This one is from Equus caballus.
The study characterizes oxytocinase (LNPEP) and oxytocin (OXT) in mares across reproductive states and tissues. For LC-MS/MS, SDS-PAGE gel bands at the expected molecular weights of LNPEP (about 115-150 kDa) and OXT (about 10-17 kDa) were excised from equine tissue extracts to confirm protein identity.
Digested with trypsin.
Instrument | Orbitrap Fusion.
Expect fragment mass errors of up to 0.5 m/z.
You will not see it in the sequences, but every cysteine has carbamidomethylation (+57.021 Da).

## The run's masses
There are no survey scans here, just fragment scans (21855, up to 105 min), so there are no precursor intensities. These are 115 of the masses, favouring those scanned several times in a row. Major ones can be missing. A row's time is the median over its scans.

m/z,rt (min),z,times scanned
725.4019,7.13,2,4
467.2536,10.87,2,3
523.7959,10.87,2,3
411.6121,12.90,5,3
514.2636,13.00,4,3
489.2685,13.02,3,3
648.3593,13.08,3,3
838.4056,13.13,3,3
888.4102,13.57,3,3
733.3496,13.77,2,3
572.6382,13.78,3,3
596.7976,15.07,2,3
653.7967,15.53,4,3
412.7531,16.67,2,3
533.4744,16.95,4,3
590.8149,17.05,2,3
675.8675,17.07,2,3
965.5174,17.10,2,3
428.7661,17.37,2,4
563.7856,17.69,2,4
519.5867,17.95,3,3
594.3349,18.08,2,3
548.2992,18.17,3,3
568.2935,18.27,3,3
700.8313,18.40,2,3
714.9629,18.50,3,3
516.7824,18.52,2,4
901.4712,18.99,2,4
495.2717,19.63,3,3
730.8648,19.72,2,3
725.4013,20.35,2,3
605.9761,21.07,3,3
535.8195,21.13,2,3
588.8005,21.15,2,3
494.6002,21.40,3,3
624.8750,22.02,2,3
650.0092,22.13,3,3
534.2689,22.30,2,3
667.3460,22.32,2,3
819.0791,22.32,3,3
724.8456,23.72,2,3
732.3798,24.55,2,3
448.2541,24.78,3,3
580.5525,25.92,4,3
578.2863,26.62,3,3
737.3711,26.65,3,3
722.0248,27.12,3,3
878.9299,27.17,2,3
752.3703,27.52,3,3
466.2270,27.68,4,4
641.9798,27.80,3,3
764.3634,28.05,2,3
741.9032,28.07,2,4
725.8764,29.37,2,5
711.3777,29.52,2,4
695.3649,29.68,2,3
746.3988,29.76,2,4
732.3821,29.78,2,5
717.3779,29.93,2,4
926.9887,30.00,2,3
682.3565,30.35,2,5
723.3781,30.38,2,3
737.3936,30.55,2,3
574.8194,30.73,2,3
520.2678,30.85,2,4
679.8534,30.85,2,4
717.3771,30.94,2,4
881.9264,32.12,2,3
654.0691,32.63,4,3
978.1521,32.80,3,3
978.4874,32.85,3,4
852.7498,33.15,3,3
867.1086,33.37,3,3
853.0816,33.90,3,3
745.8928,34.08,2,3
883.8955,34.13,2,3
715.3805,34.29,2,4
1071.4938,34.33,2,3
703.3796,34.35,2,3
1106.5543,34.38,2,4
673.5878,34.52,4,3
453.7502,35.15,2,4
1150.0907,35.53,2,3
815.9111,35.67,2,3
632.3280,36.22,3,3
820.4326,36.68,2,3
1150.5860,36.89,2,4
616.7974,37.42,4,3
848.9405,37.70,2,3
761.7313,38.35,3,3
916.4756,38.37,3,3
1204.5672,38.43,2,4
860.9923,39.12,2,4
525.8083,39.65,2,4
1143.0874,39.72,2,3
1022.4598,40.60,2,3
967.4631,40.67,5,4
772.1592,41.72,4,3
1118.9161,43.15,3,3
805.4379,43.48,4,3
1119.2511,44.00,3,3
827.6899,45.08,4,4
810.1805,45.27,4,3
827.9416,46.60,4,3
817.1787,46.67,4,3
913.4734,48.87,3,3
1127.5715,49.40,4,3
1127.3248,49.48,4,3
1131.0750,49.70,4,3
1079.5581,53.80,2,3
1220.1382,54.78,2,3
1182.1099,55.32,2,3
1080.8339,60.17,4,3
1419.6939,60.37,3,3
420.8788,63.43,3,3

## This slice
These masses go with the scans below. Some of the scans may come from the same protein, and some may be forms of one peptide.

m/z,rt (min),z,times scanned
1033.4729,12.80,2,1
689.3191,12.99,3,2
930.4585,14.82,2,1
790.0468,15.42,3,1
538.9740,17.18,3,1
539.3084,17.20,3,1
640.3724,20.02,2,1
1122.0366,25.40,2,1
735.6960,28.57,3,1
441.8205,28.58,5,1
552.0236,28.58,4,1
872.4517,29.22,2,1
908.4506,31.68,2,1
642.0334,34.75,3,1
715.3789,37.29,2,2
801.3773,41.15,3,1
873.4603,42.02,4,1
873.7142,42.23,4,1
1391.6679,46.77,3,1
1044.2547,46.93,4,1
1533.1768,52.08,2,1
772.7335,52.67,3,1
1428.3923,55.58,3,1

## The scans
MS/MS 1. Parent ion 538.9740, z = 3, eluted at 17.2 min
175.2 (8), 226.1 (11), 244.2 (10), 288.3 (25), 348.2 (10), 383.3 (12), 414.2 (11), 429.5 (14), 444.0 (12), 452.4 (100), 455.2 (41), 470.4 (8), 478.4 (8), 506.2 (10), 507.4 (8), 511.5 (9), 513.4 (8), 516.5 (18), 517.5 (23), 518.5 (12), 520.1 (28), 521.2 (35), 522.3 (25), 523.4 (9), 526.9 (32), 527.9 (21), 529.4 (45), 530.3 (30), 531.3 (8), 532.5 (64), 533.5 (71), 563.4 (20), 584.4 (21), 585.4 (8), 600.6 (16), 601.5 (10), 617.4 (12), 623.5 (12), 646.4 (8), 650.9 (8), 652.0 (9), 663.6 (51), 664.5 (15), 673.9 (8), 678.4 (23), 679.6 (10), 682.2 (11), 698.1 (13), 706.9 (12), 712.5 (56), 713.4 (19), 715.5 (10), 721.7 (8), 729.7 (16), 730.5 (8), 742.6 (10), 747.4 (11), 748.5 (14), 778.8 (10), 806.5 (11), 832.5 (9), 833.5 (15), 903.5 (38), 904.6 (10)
Matched peaks: 175.2 y1 +R; 288.3 y2 +I; 563.4 y4 +FQ; 678.4 y5 +D; 806.5 y6 +Q; 903.5 y7 +P; 452.4 y7²⁺; 516.5 y8²⁺ +K; 383.3 b3 +RIL; 470.4 b4 +S; 584.4 b5 +N; 712.5 b6 +K; 526.9 b9²⁺ +PQD; 600.6 b10²⁺ +F; 585.4 b5 13C; 679.6 y5 13C; 713.4 b6 13C; 904.6 y7 13C
Interpretation: RILSNKPQDFQIR
Match probability: 99%
Close rivals: none
From: Myoferlin (MYOF, F7A3J0)

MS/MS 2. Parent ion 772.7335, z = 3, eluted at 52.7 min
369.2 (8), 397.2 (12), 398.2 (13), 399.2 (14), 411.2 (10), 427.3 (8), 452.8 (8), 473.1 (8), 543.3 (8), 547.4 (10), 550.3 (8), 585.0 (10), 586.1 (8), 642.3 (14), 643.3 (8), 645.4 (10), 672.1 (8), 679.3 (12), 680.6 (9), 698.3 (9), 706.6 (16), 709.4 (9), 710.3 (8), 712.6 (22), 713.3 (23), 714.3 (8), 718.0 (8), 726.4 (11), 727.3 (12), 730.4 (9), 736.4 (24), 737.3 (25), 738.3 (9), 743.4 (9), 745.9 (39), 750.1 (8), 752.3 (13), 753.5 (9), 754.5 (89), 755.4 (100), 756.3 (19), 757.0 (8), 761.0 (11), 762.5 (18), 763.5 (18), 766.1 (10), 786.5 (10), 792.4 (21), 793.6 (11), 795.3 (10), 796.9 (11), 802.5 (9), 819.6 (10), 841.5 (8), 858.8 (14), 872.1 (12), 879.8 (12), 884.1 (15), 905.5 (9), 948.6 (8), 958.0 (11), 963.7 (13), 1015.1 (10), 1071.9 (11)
Matched peaks: 550.3 y4; 679.3 y5 +E; 792.4 y6 +L; 905.5 y7 +I; 766.1 y12²⁺; 879.8 y14²⁺ +LN; 672.1 b6; 786.5 b7 +N; 585.0 b10²⁺ +PVW; 706.6 b12²⁺ +NE; 819.6 b14²⁺ +IL; 884.1 b15²⁺ +E; 1015.1 b17²⁺ +FD; 757.0 y12-H2O²⁺; 948.6 b16-H2O²⁺; 793.6 y6 13C
Interpretation: KVDSELNPVWNEILEFDLR
Match probability: 99%
Close rivals: none
From: Myoferlin (MYOF, F7A3J0)

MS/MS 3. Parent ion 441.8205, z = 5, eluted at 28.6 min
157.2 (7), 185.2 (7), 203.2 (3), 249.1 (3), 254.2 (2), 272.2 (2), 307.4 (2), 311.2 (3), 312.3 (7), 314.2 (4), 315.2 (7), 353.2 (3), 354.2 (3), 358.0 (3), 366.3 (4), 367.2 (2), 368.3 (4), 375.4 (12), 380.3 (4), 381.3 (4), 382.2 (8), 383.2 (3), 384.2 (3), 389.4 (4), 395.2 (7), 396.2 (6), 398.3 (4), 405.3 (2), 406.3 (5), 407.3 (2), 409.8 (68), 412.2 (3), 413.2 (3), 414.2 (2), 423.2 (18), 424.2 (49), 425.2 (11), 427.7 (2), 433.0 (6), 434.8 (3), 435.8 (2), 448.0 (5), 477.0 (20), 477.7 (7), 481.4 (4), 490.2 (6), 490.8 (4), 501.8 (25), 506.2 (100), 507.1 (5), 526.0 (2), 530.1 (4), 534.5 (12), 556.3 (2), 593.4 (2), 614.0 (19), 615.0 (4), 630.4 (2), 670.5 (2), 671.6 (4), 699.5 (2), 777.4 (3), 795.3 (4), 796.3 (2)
Matched peaks: 312.3 y2 +HR; 614.0 y10²⁺; 409.8 y10³⁺; 477.0 y12³⁺ +SD; 185.2 b2 +AL; 630.4 b6; 777.4 b7 +F
Interpretation: ALDKDSFSDPYAHVSFLHR
Match probability: 99%
Close rivals: none
From: Myoferlin (MYOF, F7A3J0)

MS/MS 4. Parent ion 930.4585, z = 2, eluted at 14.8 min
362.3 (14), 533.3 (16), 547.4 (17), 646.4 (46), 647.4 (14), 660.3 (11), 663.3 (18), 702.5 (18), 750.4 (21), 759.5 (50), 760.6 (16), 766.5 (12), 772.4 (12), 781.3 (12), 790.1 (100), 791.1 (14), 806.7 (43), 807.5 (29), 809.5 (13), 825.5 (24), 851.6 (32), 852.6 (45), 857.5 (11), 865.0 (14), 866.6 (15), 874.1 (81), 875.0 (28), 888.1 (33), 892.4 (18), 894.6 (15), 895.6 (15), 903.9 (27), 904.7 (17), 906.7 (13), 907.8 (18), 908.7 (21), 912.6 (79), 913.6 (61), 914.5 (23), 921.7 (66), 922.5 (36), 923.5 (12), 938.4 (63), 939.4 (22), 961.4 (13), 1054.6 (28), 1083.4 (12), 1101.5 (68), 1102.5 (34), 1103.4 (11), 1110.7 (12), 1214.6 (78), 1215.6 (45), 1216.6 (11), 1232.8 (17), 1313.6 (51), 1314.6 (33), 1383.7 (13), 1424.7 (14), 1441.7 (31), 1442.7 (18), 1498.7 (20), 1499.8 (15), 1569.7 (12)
Matched peaks: 362.3 y4; 663.3 y7 +GED; 750.4 y8 +S; 851.6 y9 +T; 938.4 y10 +S; 1101.5 y11 +Y; 1214.6 y12 +L; 1313.6 y13 +V; 1441.7 y14 +Q; 790.1 y15²⁺ +H; 825.5 y16²⁺ +A; 874.1 y17²⁺ +P; 547.4 b5; 646.4 b6 +V; 759.5 b7 +L; 1110.7 b10 +YST; 1383.7 b13 +SGE; 1498.7 b14 +D; 1569.7 b15 +A; 857.5 b17²⁺ +SG; 1424.7 y14-NH3; 921.7 p-H2O²⁺; 647.4 b6 13C; 760.6 b7 13C; 939.4 y10 13C; 1102.5 y11 13C; 1215.6 y12 13C; 1314.6 y13 13C; 1442.7 y14 13C; 1499.8 b14 13C
Interpretation: IPAHQVLYSTSGEDASGK
Match probability: 99%
Close rivals: none
From: Myoferlin (MYOF, F7A3J0)

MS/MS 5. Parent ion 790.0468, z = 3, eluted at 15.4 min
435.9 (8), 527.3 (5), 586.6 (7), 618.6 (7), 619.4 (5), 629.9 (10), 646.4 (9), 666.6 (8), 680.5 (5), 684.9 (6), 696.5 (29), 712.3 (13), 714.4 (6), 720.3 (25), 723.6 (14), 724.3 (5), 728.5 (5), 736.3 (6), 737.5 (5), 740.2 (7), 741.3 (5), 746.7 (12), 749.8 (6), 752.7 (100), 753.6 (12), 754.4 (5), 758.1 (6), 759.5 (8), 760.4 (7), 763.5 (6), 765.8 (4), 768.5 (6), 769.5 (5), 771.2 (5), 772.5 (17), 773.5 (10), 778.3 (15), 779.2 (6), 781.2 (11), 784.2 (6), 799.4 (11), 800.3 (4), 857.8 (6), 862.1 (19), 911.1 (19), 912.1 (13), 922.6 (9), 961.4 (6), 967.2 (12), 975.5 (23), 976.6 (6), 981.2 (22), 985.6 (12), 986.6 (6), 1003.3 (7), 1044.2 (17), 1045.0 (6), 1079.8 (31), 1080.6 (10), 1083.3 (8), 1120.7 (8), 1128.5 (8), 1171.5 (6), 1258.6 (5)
Against scan 4, the neutral mass is about 508.22 Da heavier. Recurring here: that scan's b6 and b7. Shifted by that mass, divided by the ion's charge: scan 4's y7 to 1171.5 (y11 here), y8 to 1258.6 (y12 here), y15²⁺ to 1044.2 (y19²⁺ here), y16²⁺ to 1079.8 (y20²⁺ here).
Matched peaks: 527.3 y4; 712.3 y6 +GK; 799.4 y7 +S; 435.9 y8²⁺ +A; 985.6 y9 +D; 1171.5 y11 +GE; 1258.6 y12 +S; 629.9 y12²⁺; 680.5 y13²⁺ +T; 723.6 y14²⁺ +S; 862.1 y16²⁺ +LY; 975.5 y18²⁺ +QV; 1044.2 y19²⁺ +H; 696.5 y19³⁺; 1079.8 y20²⁺ +A; 720.3 y20³⁺; 752.7 y21³⁺ +P; 646.4 b6; 759.5 b7 +L; 922.6 b8 +Y; 800.3 y7 13C; 986.6 y9 13C
Interpretation: IPAHQVLYSTSGEDASGKYCGK
Match probability: 99%
Close rivals: none
From: Myoferlin (MYOF, F7A3J0)

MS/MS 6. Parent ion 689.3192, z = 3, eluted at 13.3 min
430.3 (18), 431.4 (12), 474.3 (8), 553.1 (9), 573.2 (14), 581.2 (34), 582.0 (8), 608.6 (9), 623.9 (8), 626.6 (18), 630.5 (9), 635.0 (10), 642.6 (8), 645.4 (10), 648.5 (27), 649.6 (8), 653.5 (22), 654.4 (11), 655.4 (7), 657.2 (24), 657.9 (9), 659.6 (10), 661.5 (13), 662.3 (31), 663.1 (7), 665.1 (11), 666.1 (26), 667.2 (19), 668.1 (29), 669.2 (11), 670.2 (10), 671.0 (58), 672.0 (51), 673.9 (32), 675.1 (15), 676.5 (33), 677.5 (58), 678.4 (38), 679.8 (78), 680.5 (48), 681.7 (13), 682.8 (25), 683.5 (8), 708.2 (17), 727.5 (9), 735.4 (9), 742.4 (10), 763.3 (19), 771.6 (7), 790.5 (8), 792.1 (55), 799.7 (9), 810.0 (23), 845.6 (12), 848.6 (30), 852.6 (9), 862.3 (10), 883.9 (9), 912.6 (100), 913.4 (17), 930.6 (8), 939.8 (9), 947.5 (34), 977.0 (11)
Matched peaks: 763.3 y14²⁺; 792.1 y15²⁺ +G; 848.6 y16²⁺ +L; 883.9 y17²⁺ +A; 912.6 y18²⁺ +G; 977.0 y19²⁺ +E; 727.5 b8; 845.6 b17²⁺; 683.5 p-H2O³⁺
Interpretation: LEGALGADTTEDGDEKSTEK
Match probability: 90%
Close rivals: none
From: Myoferlin (MYOF, F7A3J0)

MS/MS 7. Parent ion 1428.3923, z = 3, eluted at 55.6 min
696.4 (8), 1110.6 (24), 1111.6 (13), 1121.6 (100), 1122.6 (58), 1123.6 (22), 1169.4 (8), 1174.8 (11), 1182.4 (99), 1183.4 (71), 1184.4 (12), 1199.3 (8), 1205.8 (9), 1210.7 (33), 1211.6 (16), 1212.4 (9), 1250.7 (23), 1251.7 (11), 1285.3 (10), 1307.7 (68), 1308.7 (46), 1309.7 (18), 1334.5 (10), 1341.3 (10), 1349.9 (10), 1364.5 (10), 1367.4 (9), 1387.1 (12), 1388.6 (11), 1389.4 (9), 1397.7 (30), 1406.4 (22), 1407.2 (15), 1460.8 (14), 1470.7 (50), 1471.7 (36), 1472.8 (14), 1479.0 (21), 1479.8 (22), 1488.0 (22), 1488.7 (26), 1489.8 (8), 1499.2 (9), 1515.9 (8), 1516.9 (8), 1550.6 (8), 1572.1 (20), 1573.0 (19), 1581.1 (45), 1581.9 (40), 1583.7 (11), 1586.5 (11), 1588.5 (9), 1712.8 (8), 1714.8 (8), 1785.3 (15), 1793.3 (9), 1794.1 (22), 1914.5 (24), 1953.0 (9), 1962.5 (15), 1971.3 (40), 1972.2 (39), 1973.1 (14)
Matched peaks: 696.4 y6; 1121.6 y10; 1250.7 y11 +E; 1307.7 y12 +G; 1470.7 y13 +Y; 1712.8 y15 +EI; 1586.5 y27²⁺; 1794.1 y31²⁺; 1110.6 b10; 1285.3 b22²⁺; 1349.9 b23²⁺ +E; 1406.4 b24²⁺ +I; 1488.0 b25²⁺ +Y; 1581.1 b27²⁺ +GE; 1793.3 b31²⁺; 1971.3 b34²⁺ +LQN; 1111.6 b10 13C; 1122.6 y10 13C; 1251.7 y11 13C; 1471.7 y13 13C
Interpretation: TTEIIHSTLNPTWDQTIIFDEIEIYGEPQTVLQNPPK with an M+2 precursor
Match probability: 80%
Close rivals: TTEIIHSTLN[Deamidated]PTWDQTIIFDEIEIYGEPQTVLQNPPK with an M+1 precursor, probability 5%
The 1 Da shift has two readings: isotope or deamidation.
From: Myoferlin (MYOF, F7A3J0)

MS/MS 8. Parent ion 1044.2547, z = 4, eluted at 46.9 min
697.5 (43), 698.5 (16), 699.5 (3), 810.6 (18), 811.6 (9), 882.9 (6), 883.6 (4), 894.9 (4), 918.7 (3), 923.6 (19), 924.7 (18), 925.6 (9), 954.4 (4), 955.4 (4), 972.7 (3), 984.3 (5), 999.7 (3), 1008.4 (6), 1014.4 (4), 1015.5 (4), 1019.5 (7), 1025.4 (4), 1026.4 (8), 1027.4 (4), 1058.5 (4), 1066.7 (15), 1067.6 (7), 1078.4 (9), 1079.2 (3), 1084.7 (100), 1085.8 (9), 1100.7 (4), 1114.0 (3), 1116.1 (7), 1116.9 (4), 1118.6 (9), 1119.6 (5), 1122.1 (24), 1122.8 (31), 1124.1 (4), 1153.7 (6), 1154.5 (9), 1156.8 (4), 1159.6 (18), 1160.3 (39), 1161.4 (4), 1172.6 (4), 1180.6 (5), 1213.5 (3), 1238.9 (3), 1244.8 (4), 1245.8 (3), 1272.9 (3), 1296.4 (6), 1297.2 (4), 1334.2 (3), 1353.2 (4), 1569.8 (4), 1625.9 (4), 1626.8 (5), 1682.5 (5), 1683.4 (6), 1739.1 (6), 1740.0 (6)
Matched peaks: 697.5 y7; 810.6 y8 +L; 923.6 y9 +L; 1118.6 b11; 1625.9 b30²⁺; 1682.5 b31²⁺ +L; 1739.1 b32²⁺ +L; 698.5 y7 13C; 811.6 y8 13C; 1119.6 b11 13C
Interpretation: VSM[Oxidation]LVLGTGDEPPPEEQNHDNDSDDVESNLLLPAGIALR with an M+1 precursor
Match probability: 55%
Close rivals: none
From: Myoferlin (MYOF, F7A3J0), if the peptide is right

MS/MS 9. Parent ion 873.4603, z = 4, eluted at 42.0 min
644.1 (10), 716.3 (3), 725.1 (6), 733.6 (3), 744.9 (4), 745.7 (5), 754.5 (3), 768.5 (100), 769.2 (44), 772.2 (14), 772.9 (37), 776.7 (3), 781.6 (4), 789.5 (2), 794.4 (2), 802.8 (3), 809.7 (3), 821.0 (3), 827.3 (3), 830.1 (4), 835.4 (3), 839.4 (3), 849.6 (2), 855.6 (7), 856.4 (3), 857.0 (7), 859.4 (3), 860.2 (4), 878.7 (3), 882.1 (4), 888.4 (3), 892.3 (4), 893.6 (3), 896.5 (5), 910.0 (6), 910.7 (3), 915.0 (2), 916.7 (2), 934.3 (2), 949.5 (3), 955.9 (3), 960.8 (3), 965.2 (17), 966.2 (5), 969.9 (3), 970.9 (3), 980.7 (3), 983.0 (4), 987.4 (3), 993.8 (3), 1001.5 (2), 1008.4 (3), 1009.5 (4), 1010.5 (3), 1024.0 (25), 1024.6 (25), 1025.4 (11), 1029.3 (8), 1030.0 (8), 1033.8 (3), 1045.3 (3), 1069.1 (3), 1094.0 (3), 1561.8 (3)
Matched peaks: 892.3 y7; 965.2 y17²⁺; 1561.8 b13; 1030.0 b18²⁺; 1094.0 b19²⁺ +K
Interpretation: LIDEVIEDTRYTLPLTEGKPNVTM[Oxidation]LDTQIR with an M+1 precursor
Match probability: 95%
Close rivals: none
From: Myoferlin (MYOF, F7A3J0)

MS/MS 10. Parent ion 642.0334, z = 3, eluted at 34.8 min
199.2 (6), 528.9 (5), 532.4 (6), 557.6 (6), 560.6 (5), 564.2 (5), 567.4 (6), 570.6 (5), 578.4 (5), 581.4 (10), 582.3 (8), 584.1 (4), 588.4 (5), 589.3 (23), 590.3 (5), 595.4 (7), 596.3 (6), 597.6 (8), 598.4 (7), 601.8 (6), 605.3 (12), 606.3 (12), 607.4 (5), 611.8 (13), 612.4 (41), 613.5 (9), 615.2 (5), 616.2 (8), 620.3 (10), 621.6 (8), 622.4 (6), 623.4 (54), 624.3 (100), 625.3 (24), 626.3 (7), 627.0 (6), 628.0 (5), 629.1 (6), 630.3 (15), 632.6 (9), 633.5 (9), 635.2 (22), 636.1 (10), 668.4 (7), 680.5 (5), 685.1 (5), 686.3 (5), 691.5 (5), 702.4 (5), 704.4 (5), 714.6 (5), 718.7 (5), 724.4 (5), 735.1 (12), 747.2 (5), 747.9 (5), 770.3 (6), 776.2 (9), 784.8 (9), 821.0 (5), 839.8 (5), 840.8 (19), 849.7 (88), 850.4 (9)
Matched peaks: 589.3 y5; 702.4 y6 +I; 635.2 y11²⁺; 735.1 y13²⁺ +TV; 821.0 y15²⁺ +TA; 849.7 y16²⁺ +G; 611.8 b12²⁺; 668.4 b13²⁺ +I; 199.2 a2; 590.3 y5 13C
Interpretation: LIGTATVPLKDLIGDQNR
Match probability: 99%
Close rivals: none
From: Myoferlin (MYOF, F7A3J0)

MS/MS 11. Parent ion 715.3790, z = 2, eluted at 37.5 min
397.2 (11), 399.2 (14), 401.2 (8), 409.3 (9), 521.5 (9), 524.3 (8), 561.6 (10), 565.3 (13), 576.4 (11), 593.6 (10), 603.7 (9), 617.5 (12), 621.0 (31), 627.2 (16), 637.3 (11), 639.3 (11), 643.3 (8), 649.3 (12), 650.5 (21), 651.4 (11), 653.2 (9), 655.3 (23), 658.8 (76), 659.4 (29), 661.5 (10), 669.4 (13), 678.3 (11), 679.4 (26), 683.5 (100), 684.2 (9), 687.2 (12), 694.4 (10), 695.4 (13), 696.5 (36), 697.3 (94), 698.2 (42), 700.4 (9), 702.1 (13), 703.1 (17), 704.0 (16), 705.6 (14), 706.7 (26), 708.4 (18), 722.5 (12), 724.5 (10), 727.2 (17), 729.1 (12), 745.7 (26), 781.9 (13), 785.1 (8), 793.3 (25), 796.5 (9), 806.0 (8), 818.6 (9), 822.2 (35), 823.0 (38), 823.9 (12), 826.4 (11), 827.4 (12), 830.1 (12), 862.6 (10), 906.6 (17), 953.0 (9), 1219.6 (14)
Matched peaks: 722.5 y5; 793.3 y6 +A; 397.2 y6²⁺; 906.6 y7 +L; 1219.6 y10 +ANQ; 658.8 y11²⁺ +P; 524.3 b5; 637.3 b6 +L; 708.4 b7 +A; 706.7 p-H2O²⁺
Interpretation: IPANQLAEM[Oxidation]WLK
Match probability: 99%
Close rivals: none
From: Myoferlin (MYOF, F7A3J0)

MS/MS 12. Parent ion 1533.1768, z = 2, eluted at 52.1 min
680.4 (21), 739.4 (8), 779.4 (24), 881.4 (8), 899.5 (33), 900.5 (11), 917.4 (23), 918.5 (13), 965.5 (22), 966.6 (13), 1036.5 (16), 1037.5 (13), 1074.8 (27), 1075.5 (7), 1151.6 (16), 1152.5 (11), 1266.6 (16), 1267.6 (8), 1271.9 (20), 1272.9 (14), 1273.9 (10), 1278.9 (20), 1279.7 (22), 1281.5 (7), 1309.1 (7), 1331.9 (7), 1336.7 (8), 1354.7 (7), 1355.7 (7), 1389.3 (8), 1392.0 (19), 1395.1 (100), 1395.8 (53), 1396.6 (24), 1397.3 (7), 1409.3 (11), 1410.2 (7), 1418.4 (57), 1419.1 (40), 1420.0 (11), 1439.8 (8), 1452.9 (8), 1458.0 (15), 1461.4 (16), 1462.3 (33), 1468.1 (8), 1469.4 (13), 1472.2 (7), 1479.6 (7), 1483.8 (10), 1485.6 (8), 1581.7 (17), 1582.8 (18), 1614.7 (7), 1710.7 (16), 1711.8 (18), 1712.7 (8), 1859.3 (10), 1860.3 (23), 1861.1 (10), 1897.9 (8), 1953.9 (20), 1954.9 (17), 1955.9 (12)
Matched peaks: 680.4 y5; 779.4 y6 +V; 965.5 y7 +W; 1036.5 y8 +A; 1151.6 y9 +D; 1266.6 y10 +D; 1581.7 y12 +WE; 1710.7 y13 +E; 1953.9 y15 +GW; 1074.8 y17²⁺ +PP; 1418.4 y23²⁺; 917.4 b9; 1354.7 b13; 1483.8 b14 +E; 1409.3 y23-H2O²⁺; 739.4 b8-H2O; 899.5 b9-H2O; 1336.7 b13-H2O; 900.5 b9-H2O 13C; 918.5 b9 13C; 966.6 y7 13C; 1037.5 y8 13C; 1152.5 y9 13C; 1267.6 y10 13C; 1355.7 b13 13C; 1582.8 y12 13C; 1711.8 y13 13C; 1954.9 y15 13C
Interpretation: AASPSELTCPPGWEWEDDAWVYDINR with an M+1 precursor
Match probability: 99%
Close rivals: none
From: Myoferlin (MYOF, F7A3J0)

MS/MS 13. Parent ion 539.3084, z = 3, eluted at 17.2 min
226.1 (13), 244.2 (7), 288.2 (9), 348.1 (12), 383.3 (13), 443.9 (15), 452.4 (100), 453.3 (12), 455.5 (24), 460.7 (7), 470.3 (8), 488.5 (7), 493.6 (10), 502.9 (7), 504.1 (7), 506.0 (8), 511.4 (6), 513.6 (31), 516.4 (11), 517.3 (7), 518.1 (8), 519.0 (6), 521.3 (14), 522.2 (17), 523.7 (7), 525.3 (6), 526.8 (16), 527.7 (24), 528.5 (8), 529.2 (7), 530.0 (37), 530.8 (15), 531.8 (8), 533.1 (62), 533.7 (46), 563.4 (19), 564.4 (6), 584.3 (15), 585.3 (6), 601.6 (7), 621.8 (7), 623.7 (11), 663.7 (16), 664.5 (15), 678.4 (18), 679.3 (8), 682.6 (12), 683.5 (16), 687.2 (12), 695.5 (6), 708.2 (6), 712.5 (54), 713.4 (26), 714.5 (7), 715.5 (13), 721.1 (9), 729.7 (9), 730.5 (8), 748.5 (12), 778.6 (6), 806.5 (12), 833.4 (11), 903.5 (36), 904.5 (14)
Matched peaks: 288.2 y2 +IR; 563.4 y4 +FQ; 678.4 y5 +D; 806.5 y6 +Q; 903.5 y7 +P; 452.4 y7²⁺; 516.4 y8²⁺ +K; 383.3 b3 +RIL; 470.3 b4 +S; 584.3 b5 +N; 712.5 b6 +K; 526.8 b9²⁺ +PQD; 664.5 b11²⁺ or y11-H2O²⁺; 721.1 b12²⁺ or y12-H2O²⁺; 533.1 p-H2O³⁺; 585.3 b5 13C; 679.3 y5 13C; 713.4 b6 13C; 904.5 y7 13C
Interpretation: RILSNKPQDFQIR with an M+1 precursor
Match probability: 99%
Close rivals: none
From: Myoferlin (MYOF, F7A3J0)

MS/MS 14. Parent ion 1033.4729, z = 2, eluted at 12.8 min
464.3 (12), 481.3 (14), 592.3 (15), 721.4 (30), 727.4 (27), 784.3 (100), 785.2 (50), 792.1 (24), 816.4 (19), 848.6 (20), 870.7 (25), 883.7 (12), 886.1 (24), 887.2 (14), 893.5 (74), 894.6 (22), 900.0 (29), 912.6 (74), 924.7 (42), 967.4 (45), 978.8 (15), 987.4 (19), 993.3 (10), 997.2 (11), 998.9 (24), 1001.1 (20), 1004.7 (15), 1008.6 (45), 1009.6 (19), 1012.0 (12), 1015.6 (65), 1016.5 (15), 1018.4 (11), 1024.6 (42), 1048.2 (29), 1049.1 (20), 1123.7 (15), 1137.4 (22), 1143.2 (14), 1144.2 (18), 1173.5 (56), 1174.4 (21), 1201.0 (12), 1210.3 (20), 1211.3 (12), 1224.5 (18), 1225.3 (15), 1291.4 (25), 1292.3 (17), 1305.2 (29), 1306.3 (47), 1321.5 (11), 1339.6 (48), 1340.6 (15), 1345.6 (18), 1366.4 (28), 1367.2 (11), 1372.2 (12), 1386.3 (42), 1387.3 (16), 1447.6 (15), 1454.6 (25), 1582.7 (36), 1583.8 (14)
Same neutral mass as scan 6, in a different charge state. Shared peaks include that scan's b8, y15²⁺, y16²⁺ and y18²⁺.
Matched peaks: 464.3 y4; 592.3 y5 +K; 721.4 y6 +E; 893.5 y8 +GD; 1008.6 y9 +D; 1137.4 y10 +E; 1339.6 y12 +TT; 1454.6 y13 +D; 1582.7 y15 +GA; 792.1 y15²⁺; 848.6 y16²⁺ +L; 912.6 y18²⁺ +GA; 727.4 b8; 1173.5 b12; 1345.6 b14 +GD; 1024.6 p-H2O²⁺; 894.6 y8 13C; 1009.6 y9 13C; 1174.4 b12 13C; 1340.6 y12 13C; 1583.8 y15 13C
Interpretation: LEGALGADTTEDGDEKSTEK
Match probability: 99%
Close rivals: none
From: Myoferlin (MYOF, F7A3J0)

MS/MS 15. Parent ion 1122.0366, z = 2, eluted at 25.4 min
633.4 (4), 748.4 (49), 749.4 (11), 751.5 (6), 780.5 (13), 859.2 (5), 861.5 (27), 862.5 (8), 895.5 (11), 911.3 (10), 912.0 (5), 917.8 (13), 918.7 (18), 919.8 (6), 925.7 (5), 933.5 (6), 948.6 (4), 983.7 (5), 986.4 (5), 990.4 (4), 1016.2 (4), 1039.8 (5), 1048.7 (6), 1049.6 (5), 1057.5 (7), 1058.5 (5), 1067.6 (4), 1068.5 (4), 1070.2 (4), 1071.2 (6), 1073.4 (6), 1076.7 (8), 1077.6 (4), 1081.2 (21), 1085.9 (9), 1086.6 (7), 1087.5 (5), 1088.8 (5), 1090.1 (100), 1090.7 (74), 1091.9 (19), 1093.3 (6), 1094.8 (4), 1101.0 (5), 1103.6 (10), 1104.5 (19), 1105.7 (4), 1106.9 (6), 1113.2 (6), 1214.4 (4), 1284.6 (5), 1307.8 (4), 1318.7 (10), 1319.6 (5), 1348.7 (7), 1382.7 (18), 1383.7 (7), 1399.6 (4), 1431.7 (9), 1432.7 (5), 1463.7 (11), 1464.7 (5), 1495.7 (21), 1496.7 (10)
Matched peaks: 780.5 y7; 895.5 y8 +D; 1382.7 y12; 1495.7 y13 +I; 633.4 b5; 748.4 b6 +D; 861.5 b7 +I; 1086.6 b9 +PQ; 1348.7 b11 +M[Oxidation]D; 1463.7 b12 +D; 1068.5 b9-H2O; 749.4 b6 13C; 862.5 b7 13C; 1087.5 b9 13C; 1383.7 y12 13C; 1464.7 b12 13C; 1496.7 y13 13C
Interpretation: IYRAEDIPQM[Oxidation]DDAFSQTVK
Match probability: 99%
Close rivals: none
From: Myoferlin (MYOF, F7A3J0)

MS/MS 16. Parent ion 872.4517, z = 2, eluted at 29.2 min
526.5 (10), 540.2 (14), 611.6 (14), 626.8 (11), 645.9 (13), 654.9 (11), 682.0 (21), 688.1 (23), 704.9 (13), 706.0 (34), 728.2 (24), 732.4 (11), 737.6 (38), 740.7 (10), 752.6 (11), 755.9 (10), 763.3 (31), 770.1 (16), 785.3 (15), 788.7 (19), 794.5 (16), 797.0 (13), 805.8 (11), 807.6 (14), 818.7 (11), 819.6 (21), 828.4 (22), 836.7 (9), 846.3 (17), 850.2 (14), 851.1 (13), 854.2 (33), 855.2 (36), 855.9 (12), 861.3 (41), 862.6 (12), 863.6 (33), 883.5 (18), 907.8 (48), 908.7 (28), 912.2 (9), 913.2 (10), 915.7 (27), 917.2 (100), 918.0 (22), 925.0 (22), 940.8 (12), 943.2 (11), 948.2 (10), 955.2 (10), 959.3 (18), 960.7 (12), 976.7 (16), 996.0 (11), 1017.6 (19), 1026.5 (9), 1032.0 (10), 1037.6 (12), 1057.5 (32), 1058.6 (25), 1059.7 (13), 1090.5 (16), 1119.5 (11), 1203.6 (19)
Matched peaks: 861.3 y9; 1090.5 y11 +ND; 1203.6 y12 +L; 883.5 b7; 863.6 p-H2O²⁺
Interpretation: KWLLLNDPEDASSGAK
Match probability: 90%
Close rivals: none
From: Myoferlin (MYOF, F7A3J0)

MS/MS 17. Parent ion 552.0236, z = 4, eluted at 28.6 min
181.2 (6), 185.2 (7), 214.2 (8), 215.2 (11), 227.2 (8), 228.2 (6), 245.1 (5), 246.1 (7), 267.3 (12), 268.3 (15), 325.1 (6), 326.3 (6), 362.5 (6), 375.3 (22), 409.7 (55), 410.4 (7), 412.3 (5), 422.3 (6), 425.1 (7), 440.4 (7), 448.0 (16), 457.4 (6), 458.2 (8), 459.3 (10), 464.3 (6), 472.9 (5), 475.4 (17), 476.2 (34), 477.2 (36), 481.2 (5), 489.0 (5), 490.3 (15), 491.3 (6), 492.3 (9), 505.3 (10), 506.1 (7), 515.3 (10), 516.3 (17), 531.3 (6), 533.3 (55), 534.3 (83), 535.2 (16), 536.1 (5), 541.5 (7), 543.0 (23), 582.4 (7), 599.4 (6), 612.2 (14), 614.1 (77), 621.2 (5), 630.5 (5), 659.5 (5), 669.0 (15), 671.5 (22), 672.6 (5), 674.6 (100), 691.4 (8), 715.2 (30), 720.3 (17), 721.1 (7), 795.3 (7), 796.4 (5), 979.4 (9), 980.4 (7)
Same neutral mass as scan 3, in a different charge state and at about the same time. The peaks in common include that scan's b2, y10²⁺, y10³⁺ and y12³⁺.
Matched peaks: 659.5 y5; 614.1 y10²⁺; 409.7 y10³⁺; 671.5 y11²⁺ +D; 715.2 y12²⁺ +S; 477.2 y12³⁺; 674.6 y17³⁺; 185.2 b2 +AL; 979.4 b9; 490.3 b9²⁺; 516.3 b14³⁺; 612.2 b6-H2O; 515.3 a5
Interpretation: ALDKDSFSDPYAHVSFLHR
Match probability: 99%
Close rivals: none
From: Myoferlin (MYOF, F7A3J0)

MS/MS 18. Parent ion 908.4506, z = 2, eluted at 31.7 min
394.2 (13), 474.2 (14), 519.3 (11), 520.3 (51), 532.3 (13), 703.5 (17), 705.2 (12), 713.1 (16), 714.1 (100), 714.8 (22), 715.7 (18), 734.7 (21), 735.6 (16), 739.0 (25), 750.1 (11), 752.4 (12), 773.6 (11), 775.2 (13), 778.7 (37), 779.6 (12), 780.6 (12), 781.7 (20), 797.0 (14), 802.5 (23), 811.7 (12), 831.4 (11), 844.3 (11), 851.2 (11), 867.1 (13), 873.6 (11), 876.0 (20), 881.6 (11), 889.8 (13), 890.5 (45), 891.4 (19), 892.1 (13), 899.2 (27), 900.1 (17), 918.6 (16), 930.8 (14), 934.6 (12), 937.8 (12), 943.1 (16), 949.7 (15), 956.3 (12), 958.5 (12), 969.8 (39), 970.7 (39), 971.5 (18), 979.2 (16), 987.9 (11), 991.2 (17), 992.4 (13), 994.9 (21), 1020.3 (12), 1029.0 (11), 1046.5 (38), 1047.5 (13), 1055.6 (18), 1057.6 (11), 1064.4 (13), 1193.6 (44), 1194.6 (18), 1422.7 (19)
Matched peaks: 394.2 y3 +SCK; 703.5 y6 +PIV; 918.6 y8 +NT; 1046.5 y10 +GA; 1193.6 y11 +F; 1422.7 b14; 752.4 b7-H2O; 1047.5 y10 13C; 1194.6 y11 13C
Interpretation: YSATTVFGANTPIVSCK
Match probability: 90%
Close rivals: none
From: Myoferlin (MYOF, F7A3J0)

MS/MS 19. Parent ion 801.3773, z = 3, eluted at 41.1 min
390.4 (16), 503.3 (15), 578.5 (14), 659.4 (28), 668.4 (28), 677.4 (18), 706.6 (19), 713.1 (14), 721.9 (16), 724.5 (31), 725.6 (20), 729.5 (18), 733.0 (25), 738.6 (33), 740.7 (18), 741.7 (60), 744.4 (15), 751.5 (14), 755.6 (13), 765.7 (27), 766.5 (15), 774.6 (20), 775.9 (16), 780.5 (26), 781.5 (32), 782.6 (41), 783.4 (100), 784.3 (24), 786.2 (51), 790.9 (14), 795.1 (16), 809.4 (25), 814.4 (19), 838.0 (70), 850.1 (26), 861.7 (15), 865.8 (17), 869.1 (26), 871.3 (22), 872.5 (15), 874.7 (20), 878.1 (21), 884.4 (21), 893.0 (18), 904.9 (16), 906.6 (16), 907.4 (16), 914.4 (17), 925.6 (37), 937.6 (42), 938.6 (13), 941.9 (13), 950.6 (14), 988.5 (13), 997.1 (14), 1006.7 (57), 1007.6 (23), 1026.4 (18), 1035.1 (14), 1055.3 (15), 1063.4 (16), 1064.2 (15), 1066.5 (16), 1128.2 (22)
Matched peaks: 390.4 y3 +GWK; 503.3 y4 +I; 774.6 y7 +ASL; 937.6 y8 +Y; 1066.5 y9 +E; 668.4 b11²⁺; 733.0 b12²⁺ +E; 814.4 b13²⁺ +Y; 850.1 b14²⁺ +A; 1006.7 b17²⁺ +SLI; 1035.1 b18²⁺ +G; 1128.2 b19²⁺ +W; 938.6 y8 13C
Interpretation: AREEYEGQEGWEYASLIGWK with an M+1 precursor
Match probability: 99%
Close rivals: none
From: Myoferlin (MYOF, F7A3J0)

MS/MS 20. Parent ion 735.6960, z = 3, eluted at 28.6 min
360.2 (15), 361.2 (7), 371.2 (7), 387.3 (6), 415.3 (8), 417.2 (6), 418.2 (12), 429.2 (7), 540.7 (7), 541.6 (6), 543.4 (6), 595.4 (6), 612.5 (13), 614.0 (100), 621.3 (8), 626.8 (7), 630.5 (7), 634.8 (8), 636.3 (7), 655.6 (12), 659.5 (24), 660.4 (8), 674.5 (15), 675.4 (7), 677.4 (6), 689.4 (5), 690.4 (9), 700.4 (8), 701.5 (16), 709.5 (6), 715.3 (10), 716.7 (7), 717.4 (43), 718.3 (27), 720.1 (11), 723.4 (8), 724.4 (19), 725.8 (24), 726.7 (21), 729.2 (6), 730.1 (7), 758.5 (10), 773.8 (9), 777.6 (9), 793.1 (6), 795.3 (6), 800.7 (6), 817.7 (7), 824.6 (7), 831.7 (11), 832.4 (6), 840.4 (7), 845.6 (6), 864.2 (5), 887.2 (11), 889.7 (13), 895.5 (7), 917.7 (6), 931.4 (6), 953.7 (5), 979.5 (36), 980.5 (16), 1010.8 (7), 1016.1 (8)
Same neutral mass as scan 3, at another charge and at about the same time. Shared peaks include that scan's b6, b7 and y10²⁺.
Matched peaks: 659.5 y5; 758.5 y6 +V; 895.5 y7 +H; 614.0 y10²⁺ +PYA; 715.3 y12²⁺ +SD; 889.7 y15²⁺ +DSF; 953.7 y16²⁺ +K; 674.5 y17³⁺ +D; 543.4 b5; 630.5 b6 +S; 777.6 b7 +F; 979.5 b9 +SD; 724.4 b13²⁺; 773.8 b14²⁺ +V; 1016.1 b18²⁺; 612.5 b6-H2O; 660.4 y5 13C; 980.5 b9 13C
Interpretation: ALDKDSFSDPYAHVSFLHR
Match probability: 99%
Close rivals: none
From: Myoferlin (MYOF, F7A3J0)

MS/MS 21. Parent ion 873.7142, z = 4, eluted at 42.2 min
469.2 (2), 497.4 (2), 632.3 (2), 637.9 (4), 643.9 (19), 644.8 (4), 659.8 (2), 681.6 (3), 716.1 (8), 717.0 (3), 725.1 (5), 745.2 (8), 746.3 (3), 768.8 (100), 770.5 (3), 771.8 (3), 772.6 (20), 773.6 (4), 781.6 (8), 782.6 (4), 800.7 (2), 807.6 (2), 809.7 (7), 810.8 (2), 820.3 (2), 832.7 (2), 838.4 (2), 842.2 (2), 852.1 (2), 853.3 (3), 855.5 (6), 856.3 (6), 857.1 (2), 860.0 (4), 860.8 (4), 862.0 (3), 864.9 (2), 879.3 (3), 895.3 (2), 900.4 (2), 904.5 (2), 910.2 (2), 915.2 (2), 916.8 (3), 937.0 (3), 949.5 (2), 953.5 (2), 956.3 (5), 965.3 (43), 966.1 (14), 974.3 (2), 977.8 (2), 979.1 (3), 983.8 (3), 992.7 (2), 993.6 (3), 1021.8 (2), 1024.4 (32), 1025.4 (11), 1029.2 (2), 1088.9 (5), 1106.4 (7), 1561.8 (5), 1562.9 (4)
Matched peaks: 632.3 y5; 993.6 y8 +TM[Oxidation]L; 497.4 y8²⁺; 860.0 y15²⁺; 965.3 y17²⁺ +PL; 643.9 y17³⁺; 725.1 b12²⁺; 1561.8 b13 +L; 781.6 b13²⁺; 937.0 b16²⁺ +PLT; 772.6 b13-H2O²⁺; 716.1 b12-H2O²⁺ or y12²⁺; 1562.9 b13 13C
Interpretation: LIDEVIEDTRYTLPLTEGKPNVTM[Oxidation]LDTQIR with an M+2 precursor
Match probability: 85%
Close rivals: none
From: Myoferlin (MYOF, F7A3J0)

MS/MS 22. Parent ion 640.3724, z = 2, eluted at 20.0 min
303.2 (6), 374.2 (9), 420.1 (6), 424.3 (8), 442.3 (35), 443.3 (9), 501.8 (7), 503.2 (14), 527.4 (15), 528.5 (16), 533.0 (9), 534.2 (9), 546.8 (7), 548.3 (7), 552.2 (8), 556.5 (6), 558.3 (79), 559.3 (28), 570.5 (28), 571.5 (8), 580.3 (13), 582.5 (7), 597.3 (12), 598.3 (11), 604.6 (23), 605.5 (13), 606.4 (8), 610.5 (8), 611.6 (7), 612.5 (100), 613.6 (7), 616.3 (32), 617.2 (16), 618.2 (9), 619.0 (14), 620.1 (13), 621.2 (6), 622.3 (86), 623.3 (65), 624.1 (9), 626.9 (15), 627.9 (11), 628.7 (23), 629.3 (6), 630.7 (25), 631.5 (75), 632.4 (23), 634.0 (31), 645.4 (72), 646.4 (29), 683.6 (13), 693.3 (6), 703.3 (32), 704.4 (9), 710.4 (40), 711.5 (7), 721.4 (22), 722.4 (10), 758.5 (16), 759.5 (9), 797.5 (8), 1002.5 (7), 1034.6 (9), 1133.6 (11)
Matched peaks: 442.3 y4; 570.5 y5 +K; 683.6 y6 +I; 797.5 y7 +N; 528.5 y10²⁺ +SGN; 597.3 b6; 710.4 b7 +I; 1034.6 b10 +KPV; 1133.6 b11 +V; 424.3 y4-H2O; 580.3 b6-NH3; 693.3 b7-NH3; 631.5 p-H2O²⁺; 443.3 y4 13C; 571.5 y5 13C; 711.5 b7 13C
Interpretation: [Gln->pyro-Glu]-QLSGNNIKPVVK
Match probability: 99%
Close rivals: none
From: Myoferlin (MYOF, F7A3J0)

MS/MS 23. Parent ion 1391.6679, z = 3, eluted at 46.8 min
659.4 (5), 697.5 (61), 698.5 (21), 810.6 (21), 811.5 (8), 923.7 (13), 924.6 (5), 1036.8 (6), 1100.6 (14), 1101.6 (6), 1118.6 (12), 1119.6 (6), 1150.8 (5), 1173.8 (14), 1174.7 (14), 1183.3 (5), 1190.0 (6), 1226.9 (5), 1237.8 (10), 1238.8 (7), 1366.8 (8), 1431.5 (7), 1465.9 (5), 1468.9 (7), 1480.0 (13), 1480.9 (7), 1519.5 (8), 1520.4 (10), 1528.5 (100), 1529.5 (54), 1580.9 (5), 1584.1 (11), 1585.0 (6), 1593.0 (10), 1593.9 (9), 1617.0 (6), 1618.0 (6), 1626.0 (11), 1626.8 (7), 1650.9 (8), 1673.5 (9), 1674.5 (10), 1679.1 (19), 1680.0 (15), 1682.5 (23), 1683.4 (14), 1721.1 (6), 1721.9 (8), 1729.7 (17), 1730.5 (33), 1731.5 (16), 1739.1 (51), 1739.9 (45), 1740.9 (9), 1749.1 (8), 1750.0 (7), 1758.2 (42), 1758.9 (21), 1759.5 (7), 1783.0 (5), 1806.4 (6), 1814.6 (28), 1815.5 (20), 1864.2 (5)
Matched peaks: 697.5 y7; 810.6 y8 +L; 923.7 y9 +L; 1036.8 y10 +L; 1150.8 y11 +N; 1237.8 y12 +S; 1366.8 y13 +E; 1465.9 y14 +V; 1580.9 y15 +D; 1783.0 y17 +SD; 1190.0 y22²⁺; 1431.5 y26²⁺; 1480.0 y27²⁺ +P; 1528.5 y28²⁺ +P; 1593.0 y29²⁺ +E; 1679.1 y31²⁺ +GD; 1729.7 y32²⁺ +T; 1758.2 y33²⁺ +G; 1814.6 y34²⁺ +L; 1864.2 y35²⁺ +V; 659.4 b6; 1118.6 b11; 1468.9 b27²⁺; 1626.0 b30²⁺ +SNL; 1682.5 b31²⁺ +L; 1739.1 b32²⁺ +L; 1519.5 y28-H2O²⁺; 1749.1 y33-H2O²⁺; 1617.0 b30-H2O²⁺; 1673.5 b31-H2O²⁺; 1100.6 b11-H2O or y30³⁺; 811.5 y8 13C; 924.6 y9 13C; 1119.6 b11 13C; 1238.8 y12 13C
Interpretation: VSM[Oxidation]LVLGTGDEPPPEEQNHDNDSDDVESNLLLPAGIALR
Match probability: 99%
Close rivals: none
From: Myoferlin (MYOF, F7A3J0)

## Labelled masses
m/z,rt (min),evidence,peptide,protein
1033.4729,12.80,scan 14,LEGALGADTTEDGDEKSTEK,MYOF
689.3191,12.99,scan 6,LEGALGADTTEDGDEKSTEK,MYOF
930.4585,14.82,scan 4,IPAHQVLYSTSGEDASGK,MYOF
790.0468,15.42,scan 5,IPAHQVLYSTSGEDASGKYCGK,MYOF
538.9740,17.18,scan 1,RILSNKPQDFQIR,MYOF
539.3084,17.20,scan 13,RILSNKPQDFQIR with an M+1 precursor,MYOF
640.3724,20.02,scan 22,[Gln->pyro-Glu]-QLSGNNIKPVVK,MYOF
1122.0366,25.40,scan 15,IYRAEDIPQM[Oxidation]DDAFSQTVK,MYOF
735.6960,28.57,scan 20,ALDKDSFSDPYAHVSFLHR,MYOF
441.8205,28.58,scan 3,ALDKDSFSDPYAHVSFLHR,MYOF
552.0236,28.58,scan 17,ALDKDSFSDPYAHVSFLHR,MYOF
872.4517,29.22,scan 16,KWLLLNDPEDASSGAK,MYOF
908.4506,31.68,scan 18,YSATTVFGANTPIVSCK,MYOF
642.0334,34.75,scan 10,LIGTATVPLKDLIGDQNR,MYOF
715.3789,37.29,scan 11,IPANQLAEM[Oxidation]WLK,MYOF
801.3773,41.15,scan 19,AREEYEGQEGWEYASLIGWK with an M+1 precursor,MYOF
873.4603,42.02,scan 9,LIDEVIEDTRYTLPLTEGKPNVTM[Oxidation]LDTQIR with an M+1 precursor,MYOF
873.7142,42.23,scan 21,LIDEVIEDTRYTLPLTEGKPNVTM[Oxidation]LDTQIR with an M+2 precursor,MYOF
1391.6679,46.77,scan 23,VSM[Oxidation]LVLGTGDEPPPEEQNHDNDSDDVESNLLLPAGIALR,MYOF
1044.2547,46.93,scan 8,VSM[Oxidation]LVLGTGDEPPPEEQNHDNDSDDVESNLLLPAGIALR with an M+1 precursor (uncertain),"MYOF, if the peptide is right"
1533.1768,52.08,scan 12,AASPSELTCPPGWEWEDDAWVYDINR with an M+1 precursor,MYOF
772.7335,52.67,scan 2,KVDSELNPVWNEILEFDLR,MYOF
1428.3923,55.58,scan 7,TTEIIHSTLNPTWDQTIIFDEIEIYGEPQTVLQNPPK with an M+2 precursor (uncertain),MYOF

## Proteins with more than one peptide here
- Scans 1, 2, 3, 4, 5, 6, 7, 9, 10, 11, 12, 13, 14, 15, 16, 17, 18, 19, 20, 21, 22 and 23: 17 peptides of Myoferlin (MYOF, F7A3J0). These scans cover residues 37-55, 80-97, 189-201, 209-220, 297-312, 317-355, 363-381, 681-722, 790-811, 960-985, 1040-1059, 1093-1112, 1115-1131, 1152-1170 and 1173-1209 of its 2080 residues. Scan 8 may belong here too.